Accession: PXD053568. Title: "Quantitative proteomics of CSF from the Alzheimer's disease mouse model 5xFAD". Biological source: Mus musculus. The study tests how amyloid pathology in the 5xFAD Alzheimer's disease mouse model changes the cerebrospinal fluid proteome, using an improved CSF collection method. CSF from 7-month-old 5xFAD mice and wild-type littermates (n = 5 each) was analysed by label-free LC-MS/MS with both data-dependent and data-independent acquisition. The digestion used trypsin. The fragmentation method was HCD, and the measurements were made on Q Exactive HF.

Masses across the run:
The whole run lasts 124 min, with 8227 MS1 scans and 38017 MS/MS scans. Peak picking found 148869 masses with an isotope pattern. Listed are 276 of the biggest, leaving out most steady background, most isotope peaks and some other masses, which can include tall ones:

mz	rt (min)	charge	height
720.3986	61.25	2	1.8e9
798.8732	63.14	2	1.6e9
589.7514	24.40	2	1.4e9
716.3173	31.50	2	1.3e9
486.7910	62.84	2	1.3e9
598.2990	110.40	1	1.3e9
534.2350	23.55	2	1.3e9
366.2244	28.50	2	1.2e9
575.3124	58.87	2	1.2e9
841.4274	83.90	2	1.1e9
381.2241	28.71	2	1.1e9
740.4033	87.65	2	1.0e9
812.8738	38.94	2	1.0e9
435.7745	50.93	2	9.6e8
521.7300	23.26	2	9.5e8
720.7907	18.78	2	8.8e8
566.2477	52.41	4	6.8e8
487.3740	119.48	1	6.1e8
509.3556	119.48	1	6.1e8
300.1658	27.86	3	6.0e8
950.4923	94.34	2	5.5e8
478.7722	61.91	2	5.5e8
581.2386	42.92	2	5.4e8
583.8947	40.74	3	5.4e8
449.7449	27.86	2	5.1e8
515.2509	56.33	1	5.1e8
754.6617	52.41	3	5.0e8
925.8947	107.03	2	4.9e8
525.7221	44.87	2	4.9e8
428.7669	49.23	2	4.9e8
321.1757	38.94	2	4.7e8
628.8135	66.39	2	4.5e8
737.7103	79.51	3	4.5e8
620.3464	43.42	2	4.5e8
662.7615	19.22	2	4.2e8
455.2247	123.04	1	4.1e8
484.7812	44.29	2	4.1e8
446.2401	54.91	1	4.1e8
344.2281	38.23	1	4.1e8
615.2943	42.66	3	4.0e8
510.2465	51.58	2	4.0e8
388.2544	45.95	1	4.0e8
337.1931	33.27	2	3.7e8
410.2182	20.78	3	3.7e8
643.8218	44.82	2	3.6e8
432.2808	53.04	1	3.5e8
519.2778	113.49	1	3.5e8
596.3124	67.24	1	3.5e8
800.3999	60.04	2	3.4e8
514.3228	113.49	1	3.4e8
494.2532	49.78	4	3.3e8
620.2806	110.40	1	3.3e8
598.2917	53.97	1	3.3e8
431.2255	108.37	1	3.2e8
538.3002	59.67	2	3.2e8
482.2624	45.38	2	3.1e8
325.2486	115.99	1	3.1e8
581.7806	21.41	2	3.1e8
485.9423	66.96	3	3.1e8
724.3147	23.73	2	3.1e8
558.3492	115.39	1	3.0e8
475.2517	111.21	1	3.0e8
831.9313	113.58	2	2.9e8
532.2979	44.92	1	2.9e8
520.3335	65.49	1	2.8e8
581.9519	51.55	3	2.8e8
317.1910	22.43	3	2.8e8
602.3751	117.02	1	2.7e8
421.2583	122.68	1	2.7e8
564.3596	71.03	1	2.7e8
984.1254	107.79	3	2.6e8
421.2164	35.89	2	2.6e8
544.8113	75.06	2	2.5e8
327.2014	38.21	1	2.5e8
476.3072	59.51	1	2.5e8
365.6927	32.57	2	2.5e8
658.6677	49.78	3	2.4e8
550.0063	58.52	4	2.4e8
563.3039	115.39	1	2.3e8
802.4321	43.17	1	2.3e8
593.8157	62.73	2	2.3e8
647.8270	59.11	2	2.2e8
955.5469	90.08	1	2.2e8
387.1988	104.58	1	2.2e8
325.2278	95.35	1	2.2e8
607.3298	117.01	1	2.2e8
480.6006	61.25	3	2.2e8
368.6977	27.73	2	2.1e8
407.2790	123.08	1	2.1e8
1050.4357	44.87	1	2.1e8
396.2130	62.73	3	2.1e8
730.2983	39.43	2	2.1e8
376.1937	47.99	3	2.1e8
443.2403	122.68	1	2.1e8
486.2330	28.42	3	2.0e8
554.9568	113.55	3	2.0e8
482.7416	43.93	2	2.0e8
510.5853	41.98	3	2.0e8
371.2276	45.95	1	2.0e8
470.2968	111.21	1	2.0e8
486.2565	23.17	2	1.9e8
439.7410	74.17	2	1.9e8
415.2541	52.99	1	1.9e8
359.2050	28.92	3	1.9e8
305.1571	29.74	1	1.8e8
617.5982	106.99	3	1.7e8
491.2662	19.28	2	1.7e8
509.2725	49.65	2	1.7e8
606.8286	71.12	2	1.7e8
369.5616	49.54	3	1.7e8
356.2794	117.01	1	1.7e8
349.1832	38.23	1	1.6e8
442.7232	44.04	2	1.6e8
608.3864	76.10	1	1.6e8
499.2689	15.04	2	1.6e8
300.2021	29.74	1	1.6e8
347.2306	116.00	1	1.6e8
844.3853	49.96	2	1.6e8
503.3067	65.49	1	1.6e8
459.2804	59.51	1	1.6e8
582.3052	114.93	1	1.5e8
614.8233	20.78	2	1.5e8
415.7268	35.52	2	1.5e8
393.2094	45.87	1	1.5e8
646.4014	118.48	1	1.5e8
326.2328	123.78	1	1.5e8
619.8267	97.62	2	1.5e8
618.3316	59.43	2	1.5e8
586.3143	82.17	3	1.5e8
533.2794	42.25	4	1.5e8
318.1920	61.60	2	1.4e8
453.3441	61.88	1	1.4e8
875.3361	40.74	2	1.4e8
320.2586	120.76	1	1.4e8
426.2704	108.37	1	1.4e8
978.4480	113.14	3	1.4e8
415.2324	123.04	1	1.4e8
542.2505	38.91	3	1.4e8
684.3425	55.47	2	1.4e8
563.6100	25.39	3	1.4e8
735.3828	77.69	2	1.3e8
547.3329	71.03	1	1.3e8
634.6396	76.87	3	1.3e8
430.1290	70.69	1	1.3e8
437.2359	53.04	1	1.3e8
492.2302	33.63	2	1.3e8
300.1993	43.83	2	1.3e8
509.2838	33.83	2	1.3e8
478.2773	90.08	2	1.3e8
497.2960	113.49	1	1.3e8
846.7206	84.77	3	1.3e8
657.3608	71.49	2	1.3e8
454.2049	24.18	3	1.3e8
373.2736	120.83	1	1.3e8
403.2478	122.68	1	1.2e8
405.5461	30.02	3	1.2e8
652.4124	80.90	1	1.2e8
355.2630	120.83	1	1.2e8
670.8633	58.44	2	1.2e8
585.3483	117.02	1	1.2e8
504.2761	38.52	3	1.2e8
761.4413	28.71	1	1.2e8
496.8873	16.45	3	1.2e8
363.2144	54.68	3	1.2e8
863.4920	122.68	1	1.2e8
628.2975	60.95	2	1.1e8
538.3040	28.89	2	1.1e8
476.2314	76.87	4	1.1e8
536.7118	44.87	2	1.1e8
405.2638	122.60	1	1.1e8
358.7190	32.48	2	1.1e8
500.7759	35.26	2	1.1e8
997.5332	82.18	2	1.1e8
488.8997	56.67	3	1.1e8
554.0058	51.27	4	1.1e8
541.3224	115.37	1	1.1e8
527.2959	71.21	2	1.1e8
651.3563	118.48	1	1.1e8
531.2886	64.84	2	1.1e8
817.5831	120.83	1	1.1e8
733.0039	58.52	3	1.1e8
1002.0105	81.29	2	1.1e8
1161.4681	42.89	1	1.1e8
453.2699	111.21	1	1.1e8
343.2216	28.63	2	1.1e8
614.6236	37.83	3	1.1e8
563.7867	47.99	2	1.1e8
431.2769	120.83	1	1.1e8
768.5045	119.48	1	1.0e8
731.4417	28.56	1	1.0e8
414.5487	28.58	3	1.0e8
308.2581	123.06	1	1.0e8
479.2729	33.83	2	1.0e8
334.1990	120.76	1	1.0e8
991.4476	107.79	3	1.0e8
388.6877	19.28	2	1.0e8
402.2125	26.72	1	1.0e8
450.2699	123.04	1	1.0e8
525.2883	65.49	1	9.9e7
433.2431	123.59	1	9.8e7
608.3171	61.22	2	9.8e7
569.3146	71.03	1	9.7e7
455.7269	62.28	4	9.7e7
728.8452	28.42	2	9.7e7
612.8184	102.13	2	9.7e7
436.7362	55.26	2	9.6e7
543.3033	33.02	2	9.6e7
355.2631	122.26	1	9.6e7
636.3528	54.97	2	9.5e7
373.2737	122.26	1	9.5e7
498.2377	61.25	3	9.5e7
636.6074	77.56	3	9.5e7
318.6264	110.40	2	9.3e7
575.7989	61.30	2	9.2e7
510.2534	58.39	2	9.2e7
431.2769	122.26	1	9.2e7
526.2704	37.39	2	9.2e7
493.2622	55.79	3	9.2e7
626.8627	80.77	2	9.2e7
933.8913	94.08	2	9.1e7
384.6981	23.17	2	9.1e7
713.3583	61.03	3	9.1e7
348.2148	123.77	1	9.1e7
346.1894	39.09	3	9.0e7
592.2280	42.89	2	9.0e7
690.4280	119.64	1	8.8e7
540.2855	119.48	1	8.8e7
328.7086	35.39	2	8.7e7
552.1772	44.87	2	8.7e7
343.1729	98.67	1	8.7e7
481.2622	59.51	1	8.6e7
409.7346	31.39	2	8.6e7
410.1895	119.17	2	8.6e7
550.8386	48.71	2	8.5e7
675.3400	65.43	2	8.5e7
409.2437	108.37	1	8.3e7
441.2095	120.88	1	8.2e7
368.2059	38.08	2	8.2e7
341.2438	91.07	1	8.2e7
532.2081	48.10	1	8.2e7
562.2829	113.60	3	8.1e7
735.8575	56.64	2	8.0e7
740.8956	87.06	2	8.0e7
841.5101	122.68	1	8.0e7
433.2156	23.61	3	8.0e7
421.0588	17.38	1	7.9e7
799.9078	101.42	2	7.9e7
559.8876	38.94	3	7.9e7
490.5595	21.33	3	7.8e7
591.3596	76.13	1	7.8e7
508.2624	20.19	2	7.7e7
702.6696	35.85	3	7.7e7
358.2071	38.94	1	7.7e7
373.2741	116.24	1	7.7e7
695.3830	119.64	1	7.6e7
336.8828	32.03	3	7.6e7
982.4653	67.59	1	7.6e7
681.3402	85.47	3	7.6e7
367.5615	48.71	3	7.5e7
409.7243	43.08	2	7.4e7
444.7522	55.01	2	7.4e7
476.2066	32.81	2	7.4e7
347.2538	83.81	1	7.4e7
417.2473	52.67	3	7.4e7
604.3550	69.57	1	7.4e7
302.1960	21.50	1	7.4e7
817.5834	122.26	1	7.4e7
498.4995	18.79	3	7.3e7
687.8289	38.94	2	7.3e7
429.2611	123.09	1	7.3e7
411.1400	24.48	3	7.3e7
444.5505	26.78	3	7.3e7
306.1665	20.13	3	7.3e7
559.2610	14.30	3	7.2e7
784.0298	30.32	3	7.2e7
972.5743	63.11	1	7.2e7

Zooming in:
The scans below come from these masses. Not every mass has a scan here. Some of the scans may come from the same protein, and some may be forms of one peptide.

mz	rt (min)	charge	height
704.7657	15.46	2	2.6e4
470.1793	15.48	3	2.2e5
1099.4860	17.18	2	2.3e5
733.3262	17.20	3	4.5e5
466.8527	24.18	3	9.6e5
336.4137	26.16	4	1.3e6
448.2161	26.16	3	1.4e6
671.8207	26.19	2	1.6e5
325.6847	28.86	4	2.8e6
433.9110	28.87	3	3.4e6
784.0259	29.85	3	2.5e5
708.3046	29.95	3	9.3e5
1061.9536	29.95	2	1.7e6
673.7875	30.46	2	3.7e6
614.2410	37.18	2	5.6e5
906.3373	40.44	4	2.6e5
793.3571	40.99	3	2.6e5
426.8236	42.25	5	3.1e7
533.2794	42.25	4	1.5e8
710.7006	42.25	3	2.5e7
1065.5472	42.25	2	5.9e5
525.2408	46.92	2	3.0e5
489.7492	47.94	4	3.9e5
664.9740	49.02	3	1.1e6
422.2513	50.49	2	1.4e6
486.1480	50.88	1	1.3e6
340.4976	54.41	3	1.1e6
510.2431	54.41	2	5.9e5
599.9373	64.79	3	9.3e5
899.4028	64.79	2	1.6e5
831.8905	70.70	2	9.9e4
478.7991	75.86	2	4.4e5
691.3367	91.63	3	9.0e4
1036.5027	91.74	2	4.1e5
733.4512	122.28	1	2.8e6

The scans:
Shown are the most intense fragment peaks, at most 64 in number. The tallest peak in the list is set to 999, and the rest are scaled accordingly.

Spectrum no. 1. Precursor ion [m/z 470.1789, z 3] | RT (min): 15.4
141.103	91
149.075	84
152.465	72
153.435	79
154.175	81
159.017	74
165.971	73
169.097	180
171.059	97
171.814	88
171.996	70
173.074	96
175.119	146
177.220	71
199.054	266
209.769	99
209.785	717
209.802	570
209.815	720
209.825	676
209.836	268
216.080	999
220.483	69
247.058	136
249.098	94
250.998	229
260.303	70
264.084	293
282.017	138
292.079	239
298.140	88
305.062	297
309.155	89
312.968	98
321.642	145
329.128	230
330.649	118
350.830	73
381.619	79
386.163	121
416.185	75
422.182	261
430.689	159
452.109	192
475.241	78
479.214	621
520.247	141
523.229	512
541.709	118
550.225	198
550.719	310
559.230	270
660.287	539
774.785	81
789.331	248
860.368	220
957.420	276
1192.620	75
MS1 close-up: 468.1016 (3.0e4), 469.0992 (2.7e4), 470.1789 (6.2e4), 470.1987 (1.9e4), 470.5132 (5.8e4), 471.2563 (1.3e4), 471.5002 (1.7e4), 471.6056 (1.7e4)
Match: C(cam)MC(cam)PAEHTSC(cam)R
Probability: 0.99
Protein: Fibulin-5 (Fbln5, Q9WVH9)
Interpreted peaks: 175.119 = y1, 264.084 = a2, 292.079 = b2, 298.140 = internal PAE, 321.642 = y5-H2O^2+, 329.128 = internal C(cam)PA, 330.649 = y5^2+, 386.163 = y6-H2O^2+, 422.182 = y3, 430.689 = y7^2+, 452.109 = b3, 479.214 = y8^2+, 523.229 = y4, 550.225 = y9-H2O^2+, 550.719 = y9-NH3^2+, 559.230 = y9^2+, 660.287 = y5, 789.331 = y6, 860.368 = y7, 957.420 = y8

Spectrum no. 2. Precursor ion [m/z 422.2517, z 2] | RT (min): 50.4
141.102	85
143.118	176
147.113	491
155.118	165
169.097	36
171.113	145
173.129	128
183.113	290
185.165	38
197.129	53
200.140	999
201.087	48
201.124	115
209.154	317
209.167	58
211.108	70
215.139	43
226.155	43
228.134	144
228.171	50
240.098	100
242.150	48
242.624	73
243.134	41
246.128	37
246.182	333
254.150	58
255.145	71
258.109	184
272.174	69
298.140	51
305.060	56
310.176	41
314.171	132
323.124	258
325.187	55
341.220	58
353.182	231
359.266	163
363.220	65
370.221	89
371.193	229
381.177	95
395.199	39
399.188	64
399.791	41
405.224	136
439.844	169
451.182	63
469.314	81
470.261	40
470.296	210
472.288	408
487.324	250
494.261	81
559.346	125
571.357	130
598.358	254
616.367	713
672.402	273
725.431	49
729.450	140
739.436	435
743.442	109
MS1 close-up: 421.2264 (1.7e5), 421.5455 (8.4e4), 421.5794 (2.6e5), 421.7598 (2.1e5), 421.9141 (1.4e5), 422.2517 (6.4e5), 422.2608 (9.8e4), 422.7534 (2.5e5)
Match: NLEQLVK
Probability: 0.99
Protein: Carboxypeptidase N subunit 2 (Cpn2, Q9DBB9) (or a close relative)
Interpreted peaks: 147.113 = y1, 200.140 = a2, 211.108 = b2-NH3, 228.134 = b2, 228.171 = y2-H2O, 246.182 = y2, 341.220 = internal QLV, 353.182 = internal LEQ-H2O, 359.266 = y3, 371.193 = internal LEQ, 469.314 = y4-H2O, 470.261 = internal EQLV, 470.296 = y4-NH3, 487.324 = y4, 598.358 = y5-H2O, 616.367 = y5, 729.450 = y6

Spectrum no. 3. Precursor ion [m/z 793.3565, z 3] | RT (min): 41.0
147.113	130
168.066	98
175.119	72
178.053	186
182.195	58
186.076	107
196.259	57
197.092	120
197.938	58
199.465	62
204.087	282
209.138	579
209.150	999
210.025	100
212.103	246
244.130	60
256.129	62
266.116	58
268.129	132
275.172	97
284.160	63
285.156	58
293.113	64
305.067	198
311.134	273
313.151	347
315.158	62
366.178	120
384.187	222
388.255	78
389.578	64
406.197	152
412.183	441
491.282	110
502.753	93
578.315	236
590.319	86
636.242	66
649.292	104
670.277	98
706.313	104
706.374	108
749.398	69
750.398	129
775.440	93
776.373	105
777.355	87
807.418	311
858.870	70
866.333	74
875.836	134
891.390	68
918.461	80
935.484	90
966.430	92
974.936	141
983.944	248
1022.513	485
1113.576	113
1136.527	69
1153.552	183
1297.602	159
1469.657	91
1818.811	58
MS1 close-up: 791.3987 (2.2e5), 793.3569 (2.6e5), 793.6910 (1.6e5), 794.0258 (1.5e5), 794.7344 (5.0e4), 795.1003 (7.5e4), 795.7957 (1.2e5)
Match: (fo)-APNTPASGANGDGSMSQTQSGSTVK
Probability: 0.85
Protein: Protease 1 (P15636, Achromobacter lyticus), a common contaminant
Interpreted peaks: 147.113 = y1, 197.092 = b2, 256.129 = internal PAS, 311.134 = b3, 313.151 = internal PNT, 384.187 = a4, 412.183 = b4, 491.282 = y5, 502.753 = y10-H2O^2+, 578.315 = y6, 649.292 = b7-H2O, 706.313 = b8-H2O, 706.374 = y7, 777.355 = b9-H2O, 807.418 = y8, 891.390 = b10-H2O, 918.461 = y9-NH3, 935.484 = y9, 966.430 = b11, 974.936 = y21-H2O^2+, 983.944 = y21^2+, 1022.513 = y10, 1136.527 = y11-NH3, 1153.552 = y11, 1297.602 = y13, 1469.657 = y15

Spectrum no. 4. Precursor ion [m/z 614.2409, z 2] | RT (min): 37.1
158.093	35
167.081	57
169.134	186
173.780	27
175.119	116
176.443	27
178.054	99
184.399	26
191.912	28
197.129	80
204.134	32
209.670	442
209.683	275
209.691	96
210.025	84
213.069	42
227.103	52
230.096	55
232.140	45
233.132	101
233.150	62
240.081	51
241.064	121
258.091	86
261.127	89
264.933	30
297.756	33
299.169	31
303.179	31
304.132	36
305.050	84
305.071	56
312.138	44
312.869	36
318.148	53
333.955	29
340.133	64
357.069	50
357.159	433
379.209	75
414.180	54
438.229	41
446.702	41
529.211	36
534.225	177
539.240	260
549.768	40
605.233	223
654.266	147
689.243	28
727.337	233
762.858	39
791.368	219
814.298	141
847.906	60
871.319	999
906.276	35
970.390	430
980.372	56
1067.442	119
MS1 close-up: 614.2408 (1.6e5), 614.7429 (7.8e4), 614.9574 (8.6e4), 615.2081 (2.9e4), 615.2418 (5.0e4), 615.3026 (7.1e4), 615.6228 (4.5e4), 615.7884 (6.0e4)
Match: C(cam)PVGC(cam)DC(cam)FGR
Probability: 0.99
Protein: Carboxypeptidase N subunit 2 (Cpn2, Q9DBB9)
Interpreted peaks: 158.093 = y1-NH3, 169.134 = internal PV-CO, 175.119 = y1, 197.129 = internal PV, 230.096 = a2, 232.140 = y2, 240.081 = b2-H2O, 258.091 = b2, 357.159 = b3, 379.209 = y3, 414.180 = b4, 529.211 = internal PVGC(cam)D, 534.225 = y9^2+, 539.240 = y4, 605.233 = precursor-H2O^2+, 654.266 = y5, 689.243 = b6, 814.298 = y6, 871.319 = y7, 970.390 = y8, 1067.442 = y9

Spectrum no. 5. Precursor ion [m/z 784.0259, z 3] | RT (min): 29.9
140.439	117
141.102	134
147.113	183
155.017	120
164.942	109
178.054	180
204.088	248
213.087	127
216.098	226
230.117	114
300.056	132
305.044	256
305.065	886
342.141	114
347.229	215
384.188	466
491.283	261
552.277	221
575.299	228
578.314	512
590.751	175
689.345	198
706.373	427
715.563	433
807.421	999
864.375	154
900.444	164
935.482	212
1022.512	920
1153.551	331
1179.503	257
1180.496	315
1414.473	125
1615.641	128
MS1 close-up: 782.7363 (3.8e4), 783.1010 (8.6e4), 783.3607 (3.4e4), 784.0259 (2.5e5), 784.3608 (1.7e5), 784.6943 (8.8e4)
Compared with scan 3, this peptide measures about 27.99 Da lighter. The peaks in common include scan 3's y1, y5, y6, y7, y8, y9, y10 and y11. Shifted by that mass: scan 3's b4 to 384.188.
Match: APNTPASGANGDGSMSQTQSGSTVK
Probability: 0.90
Protein: Protease 1 (P15636, Achromobacter lyticus), a common contaminant
Interpreted peaks: 141.102 = a2, 147.113 = y1, 216.098 = internal NT, 347.229 = y3, 384.188 = b4, 491.283 = y5, 552.277 = b6, 578.314 = y6, 689.345 = y7-NH3, 706.373 = y7, 807.421 = y8, 935.482 = y9, 1022.512 = y10, 1153.551 = y11, 1179.503 = b14-H2O, 1180.496 = b14-NH3

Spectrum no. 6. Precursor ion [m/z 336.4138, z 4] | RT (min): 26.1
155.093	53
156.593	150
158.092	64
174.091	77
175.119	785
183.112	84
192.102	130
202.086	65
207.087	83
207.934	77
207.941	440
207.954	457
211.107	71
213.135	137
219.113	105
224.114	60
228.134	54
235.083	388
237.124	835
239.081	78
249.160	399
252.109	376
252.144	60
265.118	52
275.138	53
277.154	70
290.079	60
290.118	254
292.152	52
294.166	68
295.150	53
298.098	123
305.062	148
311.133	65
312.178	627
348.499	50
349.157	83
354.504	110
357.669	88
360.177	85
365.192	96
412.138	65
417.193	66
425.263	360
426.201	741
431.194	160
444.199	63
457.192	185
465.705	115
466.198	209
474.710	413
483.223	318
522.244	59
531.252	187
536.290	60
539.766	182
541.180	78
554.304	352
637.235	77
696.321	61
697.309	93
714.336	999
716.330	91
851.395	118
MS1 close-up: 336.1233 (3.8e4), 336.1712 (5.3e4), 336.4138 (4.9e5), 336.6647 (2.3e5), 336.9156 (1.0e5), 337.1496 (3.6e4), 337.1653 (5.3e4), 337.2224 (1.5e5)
Match: TYLNHC(cam)ELHR
Probability: 0.99
Protein: Follistatin-related protein 1 (Fstl1, Q62356)
Interpreted peaks: 156.593 = y2^2+, 158.092 = y1-NH3, 175.119 = y1, 213.135 = y3^2+, 224.114 = internal NH-CO, 228.134 = internal LN, 237.124 = a2, 249.160 = internal YL-CO, 252.109 = internal NH, 265.118 = b2, 277.154 = internal YL, 290.079 = internal C(cam)E, 294.166 = y2-H2O, 295.150 = y2-NH3, 298.098 = internal HC(cam), 312.178 = y2, 349.157 = y5-NH3^2+, 357.669 = y5^2+, 360.177 = y8^3+, 365.192 = internal LNH, 412.138 = internal NHC(cam), 417.193 = y6-H2O^2+, 425.263 = y3, 426.201 = y6^2+, 474.710 = y7-NH3^2+, 483.223 = y7^2+, 531.252 = y8-NH3^2+, 536.290 = y4-H2O, 539.766 = y8^2+, 541.180 = internal NHC(cam)E, 554.304 = y4, 696.321 = y5-H2O, 697.309 = y5-NH3, 714.336 = y5, 851.395 = y6

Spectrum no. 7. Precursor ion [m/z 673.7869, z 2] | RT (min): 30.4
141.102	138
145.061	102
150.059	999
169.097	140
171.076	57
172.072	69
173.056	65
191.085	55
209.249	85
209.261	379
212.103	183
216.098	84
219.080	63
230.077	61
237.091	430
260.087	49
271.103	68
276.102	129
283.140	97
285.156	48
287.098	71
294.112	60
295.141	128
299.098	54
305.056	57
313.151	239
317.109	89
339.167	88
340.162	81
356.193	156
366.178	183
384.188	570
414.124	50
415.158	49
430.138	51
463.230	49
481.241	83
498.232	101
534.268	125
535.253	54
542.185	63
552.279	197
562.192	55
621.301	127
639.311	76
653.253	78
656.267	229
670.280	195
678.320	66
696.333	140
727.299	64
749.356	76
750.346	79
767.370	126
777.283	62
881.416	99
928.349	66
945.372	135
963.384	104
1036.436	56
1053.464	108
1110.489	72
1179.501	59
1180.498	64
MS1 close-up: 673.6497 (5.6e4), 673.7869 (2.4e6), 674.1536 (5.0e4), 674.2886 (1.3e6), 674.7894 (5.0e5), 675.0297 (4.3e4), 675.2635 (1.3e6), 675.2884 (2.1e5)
Against scan 5, the neutral mass is about 1003.50 Da lighter. Shared peaks include that scan's b4 and b6. Shifted by that mass: that scan's y11 to 150.059 (y1 here).
Match: APNTPASGANGDGSM
Probability: 0.98
Protein: Protease 1 (P15636, Achromobacter lyticus), a common contaminant
Interpreted peaks: 141.102 = a2, 145.061 = internal SG, 150.059 = y1, 169.097 = b2, 172.072 = internal NG, 173.056 = internal GD, 212.103 = internal PN, 216.098 = internal NT, 219.080 = y2-H2O, 230.077 = internal GDG, 237.091 = y2, 260.087 = internal DGS, 276.102 = y3-H2O, 283.140 = b3, 287.098 = internal NGD, 294.112 = y3, 295.141 = internal PNT-H2O, 313.151 = internal PNT, 317.109 = internal GDGS, 356.193 = a4, 366.178 = b4-H2O, 384.188 = b4, 463.230 = b5-H2O, 481.241 = b5, 498.232 = internal PASGAN, 534.268 = b6-H2O, 535.253 = b6-NH3, 552.279 = b6, 562.192 = y6-H2O, 621.301 = b7-H2O, 639.311 = b7, 678.320 = b8-H2O, 696.333 = b8, 749.356 = b9-H2O, 750.346 = b9-NH3, 767.370 = b9, 777.283 = y9-H2O, 881.416 = b10, 945.372 = y11-H2O, 963.384 = y11, 1036.436 = b12-NH3, 1053.464 = b12, 1110.489 = b13, 1179.501 = b14-H2O, 1180.498 = b14-NH3

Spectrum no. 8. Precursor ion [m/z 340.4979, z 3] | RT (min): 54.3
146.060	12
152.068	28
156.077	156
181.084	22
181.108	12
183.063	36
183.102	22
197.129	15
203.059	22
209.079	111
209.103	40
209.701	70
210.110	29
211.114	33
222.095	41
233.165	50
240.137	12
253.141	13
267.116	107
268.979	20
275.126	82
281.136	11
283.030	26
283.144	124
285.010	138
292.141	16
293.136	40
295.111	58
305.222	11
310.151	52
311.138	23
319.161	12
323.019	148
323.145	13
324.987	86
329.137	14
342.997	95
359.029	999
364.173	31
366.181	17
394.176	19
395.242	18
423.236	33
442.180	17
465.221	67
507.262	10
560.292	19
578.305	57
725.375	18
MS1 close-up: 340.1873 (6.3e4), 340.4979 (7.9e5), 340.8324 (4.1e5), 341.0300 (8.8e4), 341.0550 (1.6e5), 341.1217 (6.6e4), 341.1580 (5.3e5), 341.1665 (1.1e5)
Match: MYFLTAHH
Probability: 0.99
Protein: Protease 1 (P15636, Achromobacter lyticus), a common contaminant
Interpreted peaks: 156.077 = y1, 267.116 = a2, 275.126 = y2-H2O, 293.136 = y2, 295.111 = b2, 364.173 = y3, 442.180 = b3, 465.221 = y4, 560.292 = y5-H2O, 578.305 = y5, 725.375 = y6

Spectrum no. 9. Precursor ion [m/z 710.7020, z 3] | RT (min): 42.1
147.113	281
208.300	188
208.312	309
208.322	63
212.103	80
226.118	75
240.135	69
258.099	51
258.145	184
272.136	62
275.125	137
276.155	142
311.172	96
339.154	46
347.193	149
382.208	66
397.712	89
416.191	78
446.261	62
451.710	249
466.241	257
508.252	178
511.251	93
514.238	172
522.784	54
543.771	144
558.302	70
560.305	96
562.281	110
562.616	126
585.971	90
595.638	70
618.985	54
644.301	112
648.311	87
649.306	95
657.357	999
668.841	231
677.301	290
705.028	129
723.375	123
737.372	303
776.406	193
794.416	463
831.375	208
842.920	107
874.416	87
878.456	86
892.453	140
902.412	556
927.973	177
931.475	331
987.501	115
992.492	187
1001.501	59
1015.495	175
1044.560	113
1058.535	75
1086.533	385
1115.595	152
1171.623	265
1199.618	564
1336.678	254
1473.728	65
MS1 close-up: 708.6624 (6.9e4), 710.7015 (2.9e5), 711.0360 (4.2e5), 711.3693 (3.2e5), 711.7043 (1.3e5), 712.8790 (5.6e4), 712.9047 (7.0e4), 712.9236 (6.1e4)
Match: RDQNYPGAIAIHHPNVAEK
Probability: 0.99
Protein: Protease 1 (P15636, Achromobacter lyticus), a common contaminant
Interpreted peaks: 147.113 = y1, 212.103 = internal PN, 226.118 = internal PGA, 258.145 = y2-H2O, 272.136 = b2, 275.125 = internal HH, 276.155 = y2, 311.172 = internal PNV, 339.154 = b5^2+, 347.193 = y3, 382.208 = internal PNVA, 397.712 = y7^2+, 416.191 = b7^2+, 446.261 = y4, 451.710 = b8^2+, 466.241 = y8^2+, 508.252 = b9^2+, 511.251 = internal PNVAE, 514.238 = b4, 522.784 = y9^2+, 543.771 = b10^2+, 558.302 = y10^2+, 560.305 = y5, 649.306 = a5, 657.357 = y6, 668.841 = b12^2+, 677.301 = b5, 705.028 = precursor-NH3^3+, 737.372 = b13^2+, 776.406 = y7-H2O, 794.416 = y7, 831.375 = b7, 842.920 = b15^2+, 874.416 = a8, 892.453 = b16^2+, 902.412 = b8, 927.973 = b17^2+, 931.475 = y8, 987.501 = y18^2+, 992.492 = b18^2+, 1015.495 = b9, 1044.560 = y9, 1058.535 = a10, 1086.533 = b10, 1115.595 = y10, 1171.623 = a11, 1199.618 = b11, 1336.678 = b12, 1473.728 = b13

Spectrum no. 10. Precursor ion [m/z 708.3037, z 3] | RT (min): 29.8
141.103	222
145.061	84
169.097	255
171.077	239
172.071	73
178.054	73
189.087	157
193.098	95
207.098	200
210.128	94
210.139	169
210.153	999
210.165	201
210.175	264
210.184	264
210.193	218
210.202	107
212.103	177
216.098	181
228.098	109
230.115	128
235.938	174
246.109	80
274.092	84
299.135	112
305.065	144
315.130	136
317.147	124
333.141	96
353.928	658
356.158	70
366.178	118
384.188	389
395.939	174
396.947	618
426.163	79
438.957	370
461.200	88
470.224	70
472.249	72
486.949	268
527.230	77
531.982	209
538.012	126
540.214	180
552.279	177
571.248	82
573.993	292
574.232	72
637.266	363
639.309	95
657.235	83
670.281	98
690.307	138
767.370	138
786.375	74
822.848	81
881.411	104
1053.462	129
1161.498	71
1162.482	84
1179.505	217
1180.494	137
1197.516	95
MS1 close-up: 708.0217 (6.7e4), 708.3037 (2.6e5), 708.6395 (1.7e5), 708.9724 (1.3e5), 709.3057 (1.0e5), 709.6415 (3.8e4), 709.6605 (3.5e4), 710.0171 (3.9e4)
Relative to scan 7, the neutral mass is about 776.33 Da heavier. Shared peaks include that scan's b2, b4, b6, b7, b9, b10 and b12.
Match: APNTPASGANGDGSMSQTQSGST
Probability: 0.90
Protein: Protease 1 (P15636, Achromobacter lyticus), a common contaminant
Interpreted peaks: 141.103 = a2, 169.097 = b2, 189.087 = y2-H2O, 207.098 = y2, 216.098 = internal ASG, 246.109 = y3-H2O, 299.135 = internal SQT-H2O, 317.147 = internal SQT, 333.141 = y4-H2O, 366.178 = b4-H2O, 384.188 = b4, 461.200 = y5-H2O, 552.279 = b6, 639.309 = b7, 690.307 = y7-H2O, 767.370 = b9, 881.411 = b10, 1053.462 = b12, 1179.505 = b14-H2O, 1180.494 = b14-NH3, 1197.516 = b14

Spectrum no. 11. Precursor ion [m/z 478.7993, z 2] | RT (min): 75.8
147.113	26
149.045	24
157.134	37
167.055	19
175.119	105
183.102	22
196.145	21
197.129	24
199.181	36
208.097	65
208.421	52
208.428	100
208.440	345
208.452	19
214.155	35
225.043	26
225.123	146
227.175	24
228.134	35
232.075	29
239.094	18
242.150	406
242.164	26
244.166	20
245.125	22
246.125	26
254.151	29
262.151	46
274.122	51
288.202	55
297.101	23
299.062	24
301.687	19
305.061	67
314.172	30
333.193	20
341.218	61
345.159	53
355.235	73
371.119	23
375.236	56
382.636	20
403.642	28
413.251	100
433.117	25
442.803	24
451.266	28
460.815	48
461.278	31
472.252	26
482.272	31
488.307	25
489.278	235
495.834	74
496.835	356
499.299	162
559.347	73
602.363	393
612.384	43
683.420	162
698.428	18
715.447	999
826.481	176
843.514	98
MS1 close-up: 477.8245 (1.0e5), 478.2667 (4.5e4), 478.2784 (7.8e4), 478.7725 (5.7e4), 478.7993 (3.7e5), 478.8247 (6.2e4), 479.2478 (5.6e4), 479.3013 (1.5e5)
Match: LQLLNLSR
Probability: 0.99
Protein: Carboxypeptidase N subunit 2 (Cpn2, Q9DBB9)
Interpreted peaks: 175.119 = y1, 199.181 = internal LL-CO, 214.155 = a2, 225.123 = b2-NH3, 227.175 = internal LL, 228.134 = internal LN, 242.150 = b2, 245.125 = y2-NH3, 262.151 = y2, 301.687 = y5^2+, 341.218 = internal LLN, 355.235 = b3, 375.236 = y3, 413.251 = y7-H2O^2+, 472.252 = y4-NH3, 489.278 = y4, 602.363 = y5, 715.447 = y6, 826.481 = y7-NH3

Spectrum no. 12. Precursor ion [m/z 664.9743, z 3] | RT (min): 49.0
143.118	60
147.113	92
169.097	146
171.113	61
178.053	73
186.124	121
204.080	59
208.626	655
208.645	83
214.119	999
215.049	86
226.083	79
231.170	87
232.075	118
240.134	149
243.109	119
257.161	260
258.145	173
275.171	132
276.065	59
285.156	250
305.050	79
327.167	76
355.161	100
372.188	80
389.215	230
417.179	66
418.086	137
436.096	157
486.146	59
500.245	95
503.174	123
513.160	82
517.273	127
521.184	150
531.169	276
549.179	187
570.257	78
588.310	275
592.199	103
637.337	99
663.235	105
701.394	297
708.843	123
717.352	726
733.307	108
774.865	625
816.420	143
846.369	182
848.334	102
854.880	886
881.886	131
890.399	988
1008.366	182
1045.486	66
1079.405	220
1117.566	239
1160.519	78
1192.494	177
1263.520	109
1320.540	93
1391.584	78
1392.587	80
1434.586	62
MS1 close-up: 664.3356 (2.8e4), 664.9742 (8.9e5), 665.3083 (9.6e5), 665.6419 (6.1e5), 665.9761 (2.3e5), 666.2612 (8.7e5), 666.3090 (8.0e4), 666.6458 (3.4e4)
Match: GGVAC(cam)DC(cam)RPGFDLAQNQK
Probability: 0.99
Protein: Signal peptide, CUB and EGF-like domain-containing protein 1 (Scube1, Q6NZL8)
Interpreted peaks: 143.118 = internal VA-CO, 147.113 = y1, 171.113 = internal VA, 186.124 = a3, 204.080 = internal AC(cam)-CO, 214.119 = b3, 232.075 = internal AC(cam), 243.109 = internal QN, 257.161 = y2-H2O, 258.145 = y2-NH3, 275.171 = y2, 276.065 = internal C(cam)D, 285.156 = b4, 372.188 = y3-NH3, 389.215 = y3, 417.179 = internal PGFD, 436.096 = internal C(cam)DC(cam), 500.245 = y4-NH3, 517.273 = y4, 588.310 = y5, 592.199 = internal C(cam)DC(cam)R, 637.337 = y11^2+, 701.394 = y6, 708.843 = y12-NH3^2+, 717.352 = y12^2+, 774.865 = y13^2+, 816.420 = y7, 846.369 = y14-NH3^2+, 854.880 = y14^2+, 881.886 = y15-NH3^2+, 890.399 = y15^2+, 1117.566 = y10

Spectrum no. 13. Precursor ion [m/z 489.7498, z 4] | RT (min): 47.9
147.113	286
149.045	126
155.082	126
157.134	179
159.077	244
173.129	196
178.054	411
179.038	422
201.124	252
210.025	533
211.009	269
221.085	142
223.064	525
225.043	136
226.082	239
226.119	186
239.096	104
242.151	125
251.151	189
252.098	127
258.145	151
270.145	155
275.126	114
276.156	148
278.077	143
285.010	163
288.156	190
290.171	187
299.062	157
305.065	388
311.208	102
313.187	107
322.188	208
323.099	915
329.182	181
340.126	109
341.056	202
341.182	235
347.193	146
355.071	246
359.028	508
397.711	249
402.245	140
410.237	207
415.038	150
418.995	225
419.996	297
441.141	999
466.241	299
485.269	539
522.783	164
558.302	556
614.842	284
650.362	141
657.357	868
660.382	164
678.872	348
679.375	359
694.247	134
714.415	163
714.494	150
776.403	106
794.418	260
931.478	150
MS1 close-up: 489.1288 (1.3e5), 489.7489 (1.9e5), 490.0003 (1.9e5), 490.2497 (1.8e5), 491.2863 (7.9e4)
Against scan 9, this peptide measures about 174.11 Da lighter. The peaks in common include that scan's y3, y6, y7, y7^2+, y8, y8^2+, y9^2+ and y10^2+. Moved by the same mass: scan 9's b4 to 340.126 (b3 here).
Match: D(-h2o)QNYPGAIAIHHPNVAEK
Probability: 0.85
Protein: Protease 1 (P15636, Achromobacter lyticus), a common contaminant
Interpreted peaks: 147.113 = y1, 226.082 = b2, 226.119 = internal PGA, 242.151 = internal GAI, 258.145 = y2-H2O, 276.156 = y2, 313.187 = internal GAIA, 322.188 = internal AIH, 323.099 = b3-NH3, 329.182 = y6^2+, 340.126 = b3, 347.193 = y3, 397.711 = y7^2+, 410.237 = internal PGAIA, 466.241 = y8^2+, 485.269 = y14^3+, 522.783 = y9^2+, 558.302 = y10^2+, 614.842 = y11^2+, 650.362 = y12^2+, 657.357 = y6, 678.872 = y13^2+, 679.375 = y13^2+ 13C, 776.403 = y7-H2O, 794.418 = y7, 931.478 = y8

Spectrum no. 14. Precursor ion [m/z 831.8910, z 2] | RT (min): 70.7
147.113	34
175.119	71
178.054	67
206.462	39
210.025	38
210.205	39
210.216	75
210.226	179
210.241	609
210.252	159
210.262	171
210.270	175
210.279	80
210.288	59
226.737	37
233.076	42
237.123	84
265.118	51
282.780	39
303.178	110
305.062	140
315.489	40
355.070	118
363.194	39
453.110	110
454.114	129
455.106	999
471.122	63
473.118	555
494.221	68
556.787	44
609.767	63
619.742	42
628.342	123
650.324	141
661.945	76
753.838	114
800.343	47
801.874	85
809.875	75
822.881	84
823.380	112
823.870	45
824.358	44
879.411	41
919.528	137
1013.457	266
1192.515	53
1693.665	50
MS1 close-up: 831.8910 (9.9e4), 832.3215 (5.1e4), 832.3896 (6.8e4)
Match: no peptide assigned

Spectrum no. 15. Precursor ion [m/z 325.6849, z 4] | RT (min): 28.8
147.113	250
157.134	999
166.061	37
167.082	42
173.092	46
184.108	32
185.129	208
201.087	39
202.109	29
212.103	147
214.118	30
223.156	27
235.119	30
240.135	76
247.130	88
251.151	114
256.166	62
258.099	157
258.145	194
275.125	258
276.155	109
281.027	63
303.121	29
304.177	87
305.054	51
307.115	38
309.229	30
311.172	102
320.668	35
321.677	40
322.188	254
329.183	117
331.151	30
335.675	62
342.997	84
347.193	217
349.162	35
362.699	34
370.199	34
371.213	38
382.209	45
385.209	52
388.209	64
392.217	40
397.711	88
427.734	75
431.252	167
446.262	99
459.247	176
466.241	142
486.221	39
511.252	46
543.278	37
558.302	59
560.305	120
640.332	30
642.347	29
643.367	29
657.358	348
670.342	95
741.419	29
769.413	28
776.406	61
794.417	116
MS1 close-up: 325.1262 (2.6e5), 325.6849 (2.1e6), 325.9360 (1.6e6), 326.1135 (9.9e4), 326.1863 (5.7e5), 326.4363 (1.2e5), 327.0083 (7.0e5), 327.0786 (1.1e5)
Relative to scan 9, this peptide measures about 830.37 Da lighter. The peaks in common include that scan's y3, y4, y5, y6, y7, y7^2+, y8^2+ and y10^2+. Moved by the same mass, divided by the ion's charge: that scan's b10 to 256.166 (b3 here), b13 to 643.367 (b6 here), b13^2+ to 322.188 (b6^2+ here), b15^2+ to 427.734 (b8^2+ here).
Match: AIAIHHPNVAEK
Probability: 0.99
Protein: Protease 1 (P15636, Achromobacter lyticus), a common contaminant
Interpreted peaks: 147.113 = y1, 157.134 = a2, 173.092 = internal AE-CO, 184.108 = internal PN-CO, 185.129 = b2, 201.087 = internal AE, 212.103 = internal PN, 214.118 = internal NV, 223.156 = internal IH-CO, 235.119 = internal HP, 247.130 = internal HH-CO, 251.151 = internal IH, 256.166 = b3, 258.145 = y2-H2O, 275.125 = internal HH, 276.155 = y2, 311.172 = internal PNV, 320.668 = y6-NH3^2+, 322.188 = b6^2+, 329.183 = y6^2+, 347.193 = y3, 349.162 = internal HPN, 382.209 = internal PNVA, 385.209 = b11^3+, 388.209 = internal IHH, 397.711 = y7^2+, 427.734 = b8^2+, 446.262 = y4, 459.247 = internal AIHH, 466.241 = y8^2+, 486.221 = internal HHPN, 511.252 = internal PNVAE, 543.278 = y5-NH3, 558.302 = y10^2+, 560.305 = y5, 640.332 = y6-NH3, 643.367 = b6, 657.358 = y6, 776.406 = y7-H2O, 794.417 = y7

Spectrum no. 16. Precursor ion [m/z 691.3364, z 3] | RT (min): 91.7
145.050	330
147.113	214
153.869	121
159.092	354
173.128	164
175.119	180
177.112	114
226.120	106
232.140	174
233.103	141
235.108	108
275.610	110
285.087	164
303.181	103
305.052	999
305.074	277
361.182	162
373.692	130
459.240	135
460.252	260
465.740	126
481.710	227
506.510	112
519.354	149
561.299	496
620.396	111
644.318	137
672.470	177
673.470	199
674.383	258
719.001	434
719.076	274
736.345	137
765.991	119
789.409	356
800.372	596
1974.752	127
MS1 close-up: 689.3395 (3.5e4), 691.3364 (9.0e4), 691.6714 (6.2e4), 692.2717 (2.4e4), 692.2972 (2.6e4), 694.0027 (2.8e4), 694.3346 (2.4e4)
Match: ALGLDEGEPAGSWDLTVEGR
Probability: 0.90
Protein: Carboxypeptidase N subunit 2 (Cpn2, Q9DBB9)
Interpreted peaks: 159.092 = W immonium, 175.119 = y1, 226.120 = internal PAG, 232.140 = y2, 361.182 = y3, 460.252 = y4, 561.299 = y5, 644.318 = y12^2+, 674.383 = y6, 789.409 = y7

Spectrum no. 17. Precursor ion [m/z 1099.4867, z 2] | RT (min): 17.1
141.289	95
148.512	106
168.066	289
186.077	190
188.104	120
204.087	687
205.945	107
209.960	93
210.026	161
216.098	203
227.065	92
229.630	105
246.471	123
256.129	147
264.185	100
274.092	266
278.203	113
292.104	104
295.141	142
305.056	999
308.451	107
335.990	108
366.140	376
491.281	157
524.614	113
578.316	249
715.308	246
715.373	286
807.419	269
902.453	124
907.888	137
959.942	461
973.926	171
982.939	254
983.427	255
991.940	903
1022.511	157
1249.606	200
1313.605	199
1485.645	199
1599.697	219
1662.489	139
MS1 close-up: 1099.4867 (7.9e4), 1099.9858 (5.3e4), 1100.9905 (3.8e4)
Relative to scan 5, the neutral mass is about 152.10 Da lighter. Shared peaks include that scan's y5, y6, y8 and y10.
Match: NTPASGANGDGSM(ox)SQTQSGSTVK
Probability: 0.90
Protein: Protease 1 (P15636, Achromobacter lyticus), a common contaminant
Interpreted peaks: 188.104 = a2, 216.098 = b2, 256.129 = internal PAS, 295.141 = b3-H2O, 491.281 = y5, 578.316 = y6, 807.419 = y8, 907.888 = y19^2+, 959.942 = y21-CH4SO^2+, 982.939 = y21-H2O^2+, 983.427 = y21-NH3^2+, 991.940 = y21^2+, 1022.511 = y10, 1249.606 = y13-CH4SO, 1313.605 = y13, 1485.645 = y15, 1599.697 = y16

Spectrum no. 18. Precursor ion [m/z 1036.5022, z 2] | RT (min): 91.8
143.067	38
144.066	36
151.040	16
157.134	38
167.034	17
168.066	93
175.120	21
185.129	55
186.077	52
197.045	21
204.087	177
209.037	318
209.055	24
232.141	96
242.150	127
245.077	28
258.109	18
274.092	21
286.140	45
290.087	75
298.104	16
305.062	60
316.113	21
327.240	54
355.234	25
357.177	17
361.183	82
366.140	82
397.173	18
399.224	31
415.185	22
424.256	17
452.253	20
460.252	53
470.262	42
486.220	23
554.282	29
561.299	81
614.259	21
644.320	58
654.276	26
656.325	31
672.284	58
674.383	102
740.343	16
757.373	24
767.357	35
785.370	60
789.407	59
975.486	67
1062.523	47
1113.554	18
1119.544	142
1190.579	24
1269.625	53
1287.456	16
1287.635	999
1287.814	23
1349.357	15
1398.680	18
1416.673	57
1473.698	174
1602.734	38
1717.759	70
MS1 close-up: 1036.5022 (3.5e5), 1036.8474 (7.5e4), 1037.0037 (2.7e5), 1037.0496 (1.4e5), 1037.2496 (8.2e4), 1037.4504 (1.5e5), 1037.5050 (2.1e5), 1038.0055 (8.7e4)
The same neutral mass as scan 16, in a different charge state and at about the same time. Shared peaks include that scan's y1, y2, y3, y4, y5, y6, y7 and y12^2+.
Match: ALGLDEGEPAGSWDLTVEGR
Probability: 0.99
Protein: Carboxypeptidase N subunit 2 (Cpn2, Q9DBB9)
Interpreted peaks: 157.134 = a2, 175.120 = y1, 185.129 = b2, 232.141 = y2, 242.150 = b3, 245.077 = internal DE, 286.140 = internal GLD, 298.104 = internal EGE-H2O, 316.113 = internal EGE, 327.240 = a4, 355.234 = b4, 361.183 = y3, 399.224 = internal LGLD, 415.185 = internal GLDE, 452.253 = b5-H2O, 460.252 = y4, 470.262 = b5, 561.299 = y5, 614.259 = internal PAGSWD, 644.320 = y12^2+, 656.325 = b7, 674.383 = y6, 757.373 = a8, 767.357 = b8-H2O, 785.370 = b8, 789.407 = y7, 975.486 = y8, 1062.523 = y9, 1119.544 = y10, 1190.579 = y11, 1269.625 = y12-H2O, 1287.635 = y12, 1416.673 = y13, 1473.698 = y14, 1602.734 = y15, 1717.759 = y16

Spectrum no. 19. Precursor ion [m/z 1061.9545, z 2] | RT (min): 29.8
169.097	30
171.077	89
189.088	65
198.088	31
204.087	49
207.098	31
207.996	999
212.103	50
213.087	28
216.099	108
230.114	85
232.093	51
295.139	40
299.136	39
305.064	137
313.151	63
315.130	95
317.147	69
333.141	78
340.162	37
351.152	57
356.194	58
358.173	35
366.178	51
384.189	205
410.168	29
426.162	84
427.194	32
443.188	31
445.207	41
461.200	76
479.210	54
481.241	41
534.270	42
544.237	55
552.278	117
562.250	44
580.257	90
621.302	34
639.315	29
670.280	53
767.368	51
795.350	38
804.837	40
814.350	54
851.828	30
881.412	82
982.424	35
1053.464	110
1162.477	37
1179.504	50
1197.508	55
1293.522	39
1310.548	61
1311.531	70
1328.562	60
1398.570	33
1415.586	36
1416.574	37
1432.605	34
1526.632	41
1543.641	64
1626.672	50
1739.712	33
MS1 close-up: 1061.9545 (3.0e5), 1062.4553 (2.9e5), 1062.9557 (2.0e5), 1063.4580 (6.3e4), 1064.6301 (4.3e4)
The same neutral mass as scan 10, in a different charge state and at about the same time. Recurring here: scan 10's b4, b6, b7, b9, b10, b12, b14 and y2.
Match: APNTPASGANGDGSMSQTQSGST
Probability: 0.99
Protein: Protease 1 (P15636, Achromobacter lyticus), a common contaminant
Interpreted peaks: 169.097 = b2, 189.088 = y2-H2O, 198.088 = internal NT-H2O, 207.098 = y2, 212.103 = internal PN, 216.099 = internal NT, 230.114 = internal QT, 232.093 = internal SGS, 295.139 = internal PNT-H2O, 299.136 = internal SQT-H2O, 313.151 = internal PNT, 317.147 = internal SQT, 333.141 = y4-H2O, 340.162 = internal QTQ-H2O, 351.152 = y4, 356.194 = a4, 358.173 = internal QTQ, 366.178 = b4-H2O, 384.189 = b4, 445.207 = internal SQTQ, 461.200 = y5-H2O, 479.210 = y5, 481.241 = b5, 534.270 = b6-H2O, 552.278 = b6, 562.250 = y6-H2O, 580.257 = y6, 621.302 = b7-H2O, 639.315 = b7, 767.368 = b9, 795.350 = y8, 881.412 = b10, 1053.464 = b12, 1179.504 = b14-H2O, 1197.508 = b14, 1310.548 = b15-H2O, 1311.531 = b15-NH3, 1328.562 = b15, 1398.570 = b16-NH3, 1415.586 = b16, 1526.632 = b17-NH3, 1543.641 = b17, 1626.672 = b18-H2O, 1739.712 = y19

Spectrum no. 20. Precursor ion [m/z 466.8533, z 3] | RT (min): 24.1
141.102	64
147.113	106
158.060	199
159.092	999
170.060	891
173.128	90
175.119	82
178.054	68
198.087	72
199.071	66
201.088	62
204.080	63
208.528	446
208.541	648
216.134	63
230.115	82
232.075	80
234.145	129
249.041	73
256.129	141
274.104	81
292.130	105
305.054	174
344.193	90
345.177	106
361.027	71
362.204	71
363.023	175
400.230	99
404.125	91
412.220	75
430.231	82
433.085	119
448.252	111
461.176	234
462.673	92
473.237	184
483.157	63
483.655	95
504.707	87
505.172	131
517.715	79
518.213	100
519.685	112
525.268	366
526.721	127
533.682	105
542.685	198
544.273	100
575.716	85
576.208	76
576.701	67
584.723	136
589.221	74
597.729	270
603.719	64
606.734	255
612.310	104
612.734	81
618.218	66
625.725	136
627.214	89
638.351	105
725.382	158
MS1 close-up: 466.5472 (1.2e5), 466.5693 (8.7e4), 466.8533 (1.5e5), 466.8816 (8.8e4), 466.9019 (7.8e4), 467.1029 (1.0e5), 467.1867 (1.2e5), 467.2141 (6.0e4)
Match: no peptide assigned

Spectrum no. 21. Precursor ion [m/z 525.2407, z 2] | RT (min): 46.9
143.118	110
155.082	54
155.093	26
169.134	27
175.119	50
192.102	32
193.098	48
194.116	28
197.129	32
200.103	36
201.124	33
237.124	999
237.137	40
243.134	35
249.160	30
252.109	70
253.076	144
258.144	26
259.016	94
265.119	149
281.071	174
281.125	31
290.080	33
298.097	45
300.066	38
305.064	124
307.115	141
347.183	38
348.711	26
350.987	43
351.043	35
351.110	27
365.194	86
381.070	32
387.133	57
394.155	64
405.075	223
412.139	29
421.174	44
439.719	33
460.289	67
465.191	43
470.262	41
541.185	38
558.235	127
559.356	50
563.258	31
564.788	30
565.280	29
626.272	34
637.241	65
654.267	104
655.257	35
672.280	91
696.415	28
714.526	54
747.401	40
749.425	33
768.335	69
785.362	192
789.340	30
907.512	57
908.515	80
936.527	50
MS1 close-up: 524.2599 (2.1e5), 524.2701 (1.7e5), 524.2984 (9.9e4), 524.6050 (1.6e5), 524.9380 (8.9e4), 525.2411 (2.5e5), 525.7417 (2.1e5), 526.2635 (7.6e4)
Relative to scan 6, the neutral mass is about 293.16 Da lighter. The peaks in common include scan 6's b2. Shifted by that mass: scan 6's y5 to 421.174 (y3 here), y6 to 558.235 (y4 here).
Match: TYLNHC(cam)EL
Probability: 0.99
Protein: Follistatin-related protein 1 (Fstl1, Q62356)
Interpreted peaks: 237.124 = a2, 243.134 = y2-H2O, 265.119 = b2, 365.194 = internal LNH, 412.139 = internal NHC(cam), 421.174 = y3, 541.185 = internal NHC(cam)E, 558.235 = y4, 654.267 = y5-H2O, 655.257 = y5-NH3, 672.280 = y5, 768.335 = y6-NH3, 785.362 = y6, 789.340 = b6

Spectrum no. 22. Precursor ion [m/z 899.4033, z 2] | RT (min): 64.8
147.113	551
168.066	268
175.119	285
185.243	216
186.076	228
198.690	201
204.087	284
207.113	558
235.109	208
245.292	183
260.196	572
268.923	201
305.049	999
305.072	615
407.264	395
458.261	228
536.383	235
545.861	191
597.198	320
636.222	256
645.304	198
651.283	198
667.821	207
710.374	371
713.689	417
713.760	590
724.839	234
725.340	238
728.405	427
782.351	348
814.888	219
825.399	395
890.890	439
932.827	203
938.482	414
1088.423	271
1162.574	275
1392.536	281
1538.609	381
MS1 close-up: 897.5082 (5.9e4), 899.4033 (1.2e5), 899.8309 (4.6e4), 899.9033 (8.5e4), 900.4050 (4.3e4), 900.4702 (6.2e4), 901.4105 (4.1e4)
Match: SFDNGDSHLDSSEFLK
Probability: 0.99
Protein: Follistatin-related protein 1 (Fstl1, Q62356)
Interpreted peaks: 147.113 = y1, 207.113 = a2, 235.109 = b2, 260.196 = y2, 407.264 = y3, 636.222 = b6, 667.821 = y12^2+, 710.374 = y6, 724.839 = y13^2+, 725.340 = y13^2+ 13C, 782.351 = y14^2+, 825.399 = y7, 890.890 = precursor-NH3^2+, 938.482 = y8, 1088.423 = b10, 1162.574 = y10, 1538.609 = b14

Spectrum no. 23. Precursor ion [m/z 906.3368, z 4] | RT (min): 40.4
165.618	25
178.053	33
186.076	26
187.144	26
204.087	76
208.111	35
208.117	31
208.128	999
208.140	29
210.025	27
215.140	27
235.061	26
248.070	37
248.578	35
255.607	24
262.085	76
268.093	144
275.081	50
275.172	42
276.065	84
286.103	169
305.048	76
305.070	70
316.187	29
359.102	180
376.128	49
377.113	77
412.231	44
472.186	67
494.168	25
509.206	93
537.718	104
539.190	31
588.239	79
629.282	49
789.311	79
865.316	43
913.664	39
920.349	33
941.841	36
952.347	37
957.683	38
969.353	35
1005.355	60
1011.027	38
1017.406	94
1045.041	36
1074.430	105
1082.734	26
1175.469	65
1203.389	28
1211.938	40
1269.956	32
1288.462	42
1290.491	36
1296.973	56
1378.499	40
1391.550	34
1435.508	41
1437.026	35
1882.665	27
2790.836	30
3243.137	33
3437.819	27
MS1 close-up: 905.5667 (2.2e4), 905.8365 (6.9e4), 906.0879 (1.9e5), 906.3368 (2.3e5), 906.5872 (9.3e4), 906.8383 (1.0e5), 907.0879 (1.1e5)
Match: DC(cam)TLTC(cam)NYGNGGC(cam)QHSC(cam)EDTDTGPMC(cam)GC(cam)HQK as its M+2 isotope
Probability: 0.99
Protein: Signal peptide, CUB and EGF-like domain-containing protein 1 (Scube1, Q6NZL8)
Interpreted peaks: 248.070 = a2, 275.081 = internal GGC(cam), 275.172 = y2, 276.065 = b2, 316.187 = internal TLT, 359.102 = b3-H2O, 376.128 = internal TC(cam)N, 377.113 = b3, 412.231 = y3, 472.186 = b4-H2O, 509.206 = y8^2+, 537.718 = y9^2+, 539.190 = internal TC(cam)NY, 588.239 = y10^2+, 629.282 = y5, 789.311 = y6, 865.316 = b7, 920.349 = y7, 941.841 = y16^2+, 1017.406 = y8, 1074.430 = y9, 1175.469 = y10, 1288.462 = y23-NH3^2+, 1290.491 = y11, 1296.973 = y23^2+, 1378.499 = y24^2+, 1391.550 = y12, 1435.508 = y25^2+, 1882.665 = y16

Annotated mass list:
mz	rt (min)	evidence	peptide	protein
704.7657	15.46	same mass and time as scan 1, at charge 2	C(cam)MC(cam)PAEHTSC(cam)R	Fbln5
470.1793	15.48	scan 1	C(cam)MC(cam)PAEHTSC(cam)R	Fbln5
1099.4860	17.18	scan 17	NTPASGANGDGSM(ox)SQTQSGSTVK	Protease 1 (P15636) of Achromobacter lyticus, a contaminant
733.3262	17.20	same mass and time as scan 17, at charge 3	NTPASGANGDGSM(ox)SQTQSGSTVK	Protease 1 (P15636) of Achromobacter lyticus, a contaminant
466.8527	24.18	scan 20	unknown	-
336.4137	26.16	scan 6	TYLNHC(cam)ELHR	Fstl1
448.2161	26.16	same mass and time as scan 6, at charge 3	TYLNHC(cam)ELHR	Fstl1
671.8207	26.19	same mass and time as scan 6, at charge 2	TYLNHC(cam)ELHR	Fstl1
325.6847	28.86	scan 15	AIAIHHPNVAEK	Protease 1 (P15636) of Achromobacter lyticus, a contaminant
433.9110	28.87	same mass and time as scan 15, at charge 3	AIAIHHPNVAEK	Protease 1 (P15636) of Achromobacter lyticus, a contaminant
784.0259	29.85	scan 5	APNTPASGANGDGSMSQTQSGSTVK	Protease 1 (P15636) of Achromobacter lyticus, a contaminant
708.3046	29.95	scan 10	APNTPASGANGDGSMSQTQSGST	Protease 1 (P15636) of Achromobacter lyticus, a contaminant
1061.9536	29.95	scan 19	APNTPASGANGDGSMSQTQSGST	Protease 1 (P15636) of Achromobacter lyticus, a contaminant
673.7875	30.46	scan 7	APNTPASGANGDGSM	Protease 1 (P15636) of Achromobacter lyticus, a contaminant
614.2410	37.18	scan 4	C(cam)PVGC(cam)DC(cam)FGR	Cpn2
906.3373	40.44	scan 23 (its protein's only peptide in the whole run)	DC(cam)TLTC(cam)NYGNGGC(cam)QHSC(cam)EDTDTGPMC(cam)GC(cam)HQK as its M+2 isotope	Scube1 (rests on one peptide)
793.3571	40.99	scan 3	(fo)-APNTPASGANGDGSMSQTQSGSTVK	Protease 1 (P15636) of Achromobacter lyticus, a contaminant
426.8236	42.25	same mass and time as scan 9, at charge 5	RDQNYPGAIAIHHPNVAEK	Protease 1 (P15636) of Achromobacter lyticus, a contaminant
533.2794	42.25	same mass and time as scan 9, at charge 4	RDQNYPGAIAIHHPNVAEK	Protease 1 (P15636) of Achromobacter lyticus, a contaminant
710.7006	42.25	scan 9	RDQNYPGAIAIHHPNVAEK	Protease 1 (P15636) of Achromobacter lyticus, a contaminant
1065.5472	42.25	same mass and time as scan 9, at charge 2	RDQNYPGAIAIHHPNVAEK	Protease 1 (P15636) of Achromobacter lyticus, a contaminant
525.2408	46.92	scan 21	TYLNHC(cam)EL	Fstl1
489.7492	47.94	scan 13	D(-h2o)QNYPGAIAIHHPNVAEK	Protease 1 (P15636) of Achromobacter lyticus, a contaminant
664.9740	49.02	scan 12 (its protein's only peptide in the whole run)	GGVAC(cam)DC(cam)RPGFDLAQNQK	Scube1 (rests on one peptide)
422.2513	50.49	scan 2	NLEQLVK	Cpn2 (or a close relative)
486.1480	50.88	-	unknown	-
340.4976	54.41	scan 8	MYFLTAHH	Protease 1 (P15636) of Achromobacter lyticus, a contaminant
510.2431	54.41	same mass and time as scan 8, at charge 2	MYFLTAHH	Protease 1 (P15636) of Achromobacter lyticus, a contaminant
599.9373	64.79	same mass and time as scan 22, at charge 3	SFDNGDSHLDSSEFLK	Fstl1
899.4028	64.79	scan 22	SFDNGDSHLDSSEFLK	Fstl1
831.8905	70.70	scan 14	unknown	-
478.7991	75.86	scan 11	LQLLNLSR	Cpn2
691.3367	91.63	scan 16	ALGLDEGEPAGSWDLTVEGR	Cpn2
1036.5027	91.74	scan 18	ALGLDEGEPAGSWDLTVEGR	Cpn2
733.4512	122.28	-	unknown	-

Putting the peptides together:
- Scans 2, 4, 11, 16 and 18: 4 peptides of Carboxypeptidase N subunit 2 (Cpn2, Q9DBB9). These scans cover residues 22-31, 335-341, 363-370 and 456-475 of its 547 residues. 1 of the peptides could also come from a close relative.
- Scans 3, 5, 7, 8, 9, 10, 13, 15, 17 and 19: 8 peptides of Protease 1 (P15636, Achromobacter lyticus), a common contaminant. These scans cover residues 255-262, 287-311 and 342-360 of its 653 residues.
- Scans 6, 21 and 22: 3 peptides of Follistatin-related protein 1 (Fstl1, Q62356). These scans cover residues 70-79 and 153-168 of its 306 residues.
- Scans 12 and 23: 2 peptides of Signal peptide, CUB and EGF-like domain-containing protein 1 (Scube1, Q6NZL8). These scans cover residues 183-231 of its 1018 residues.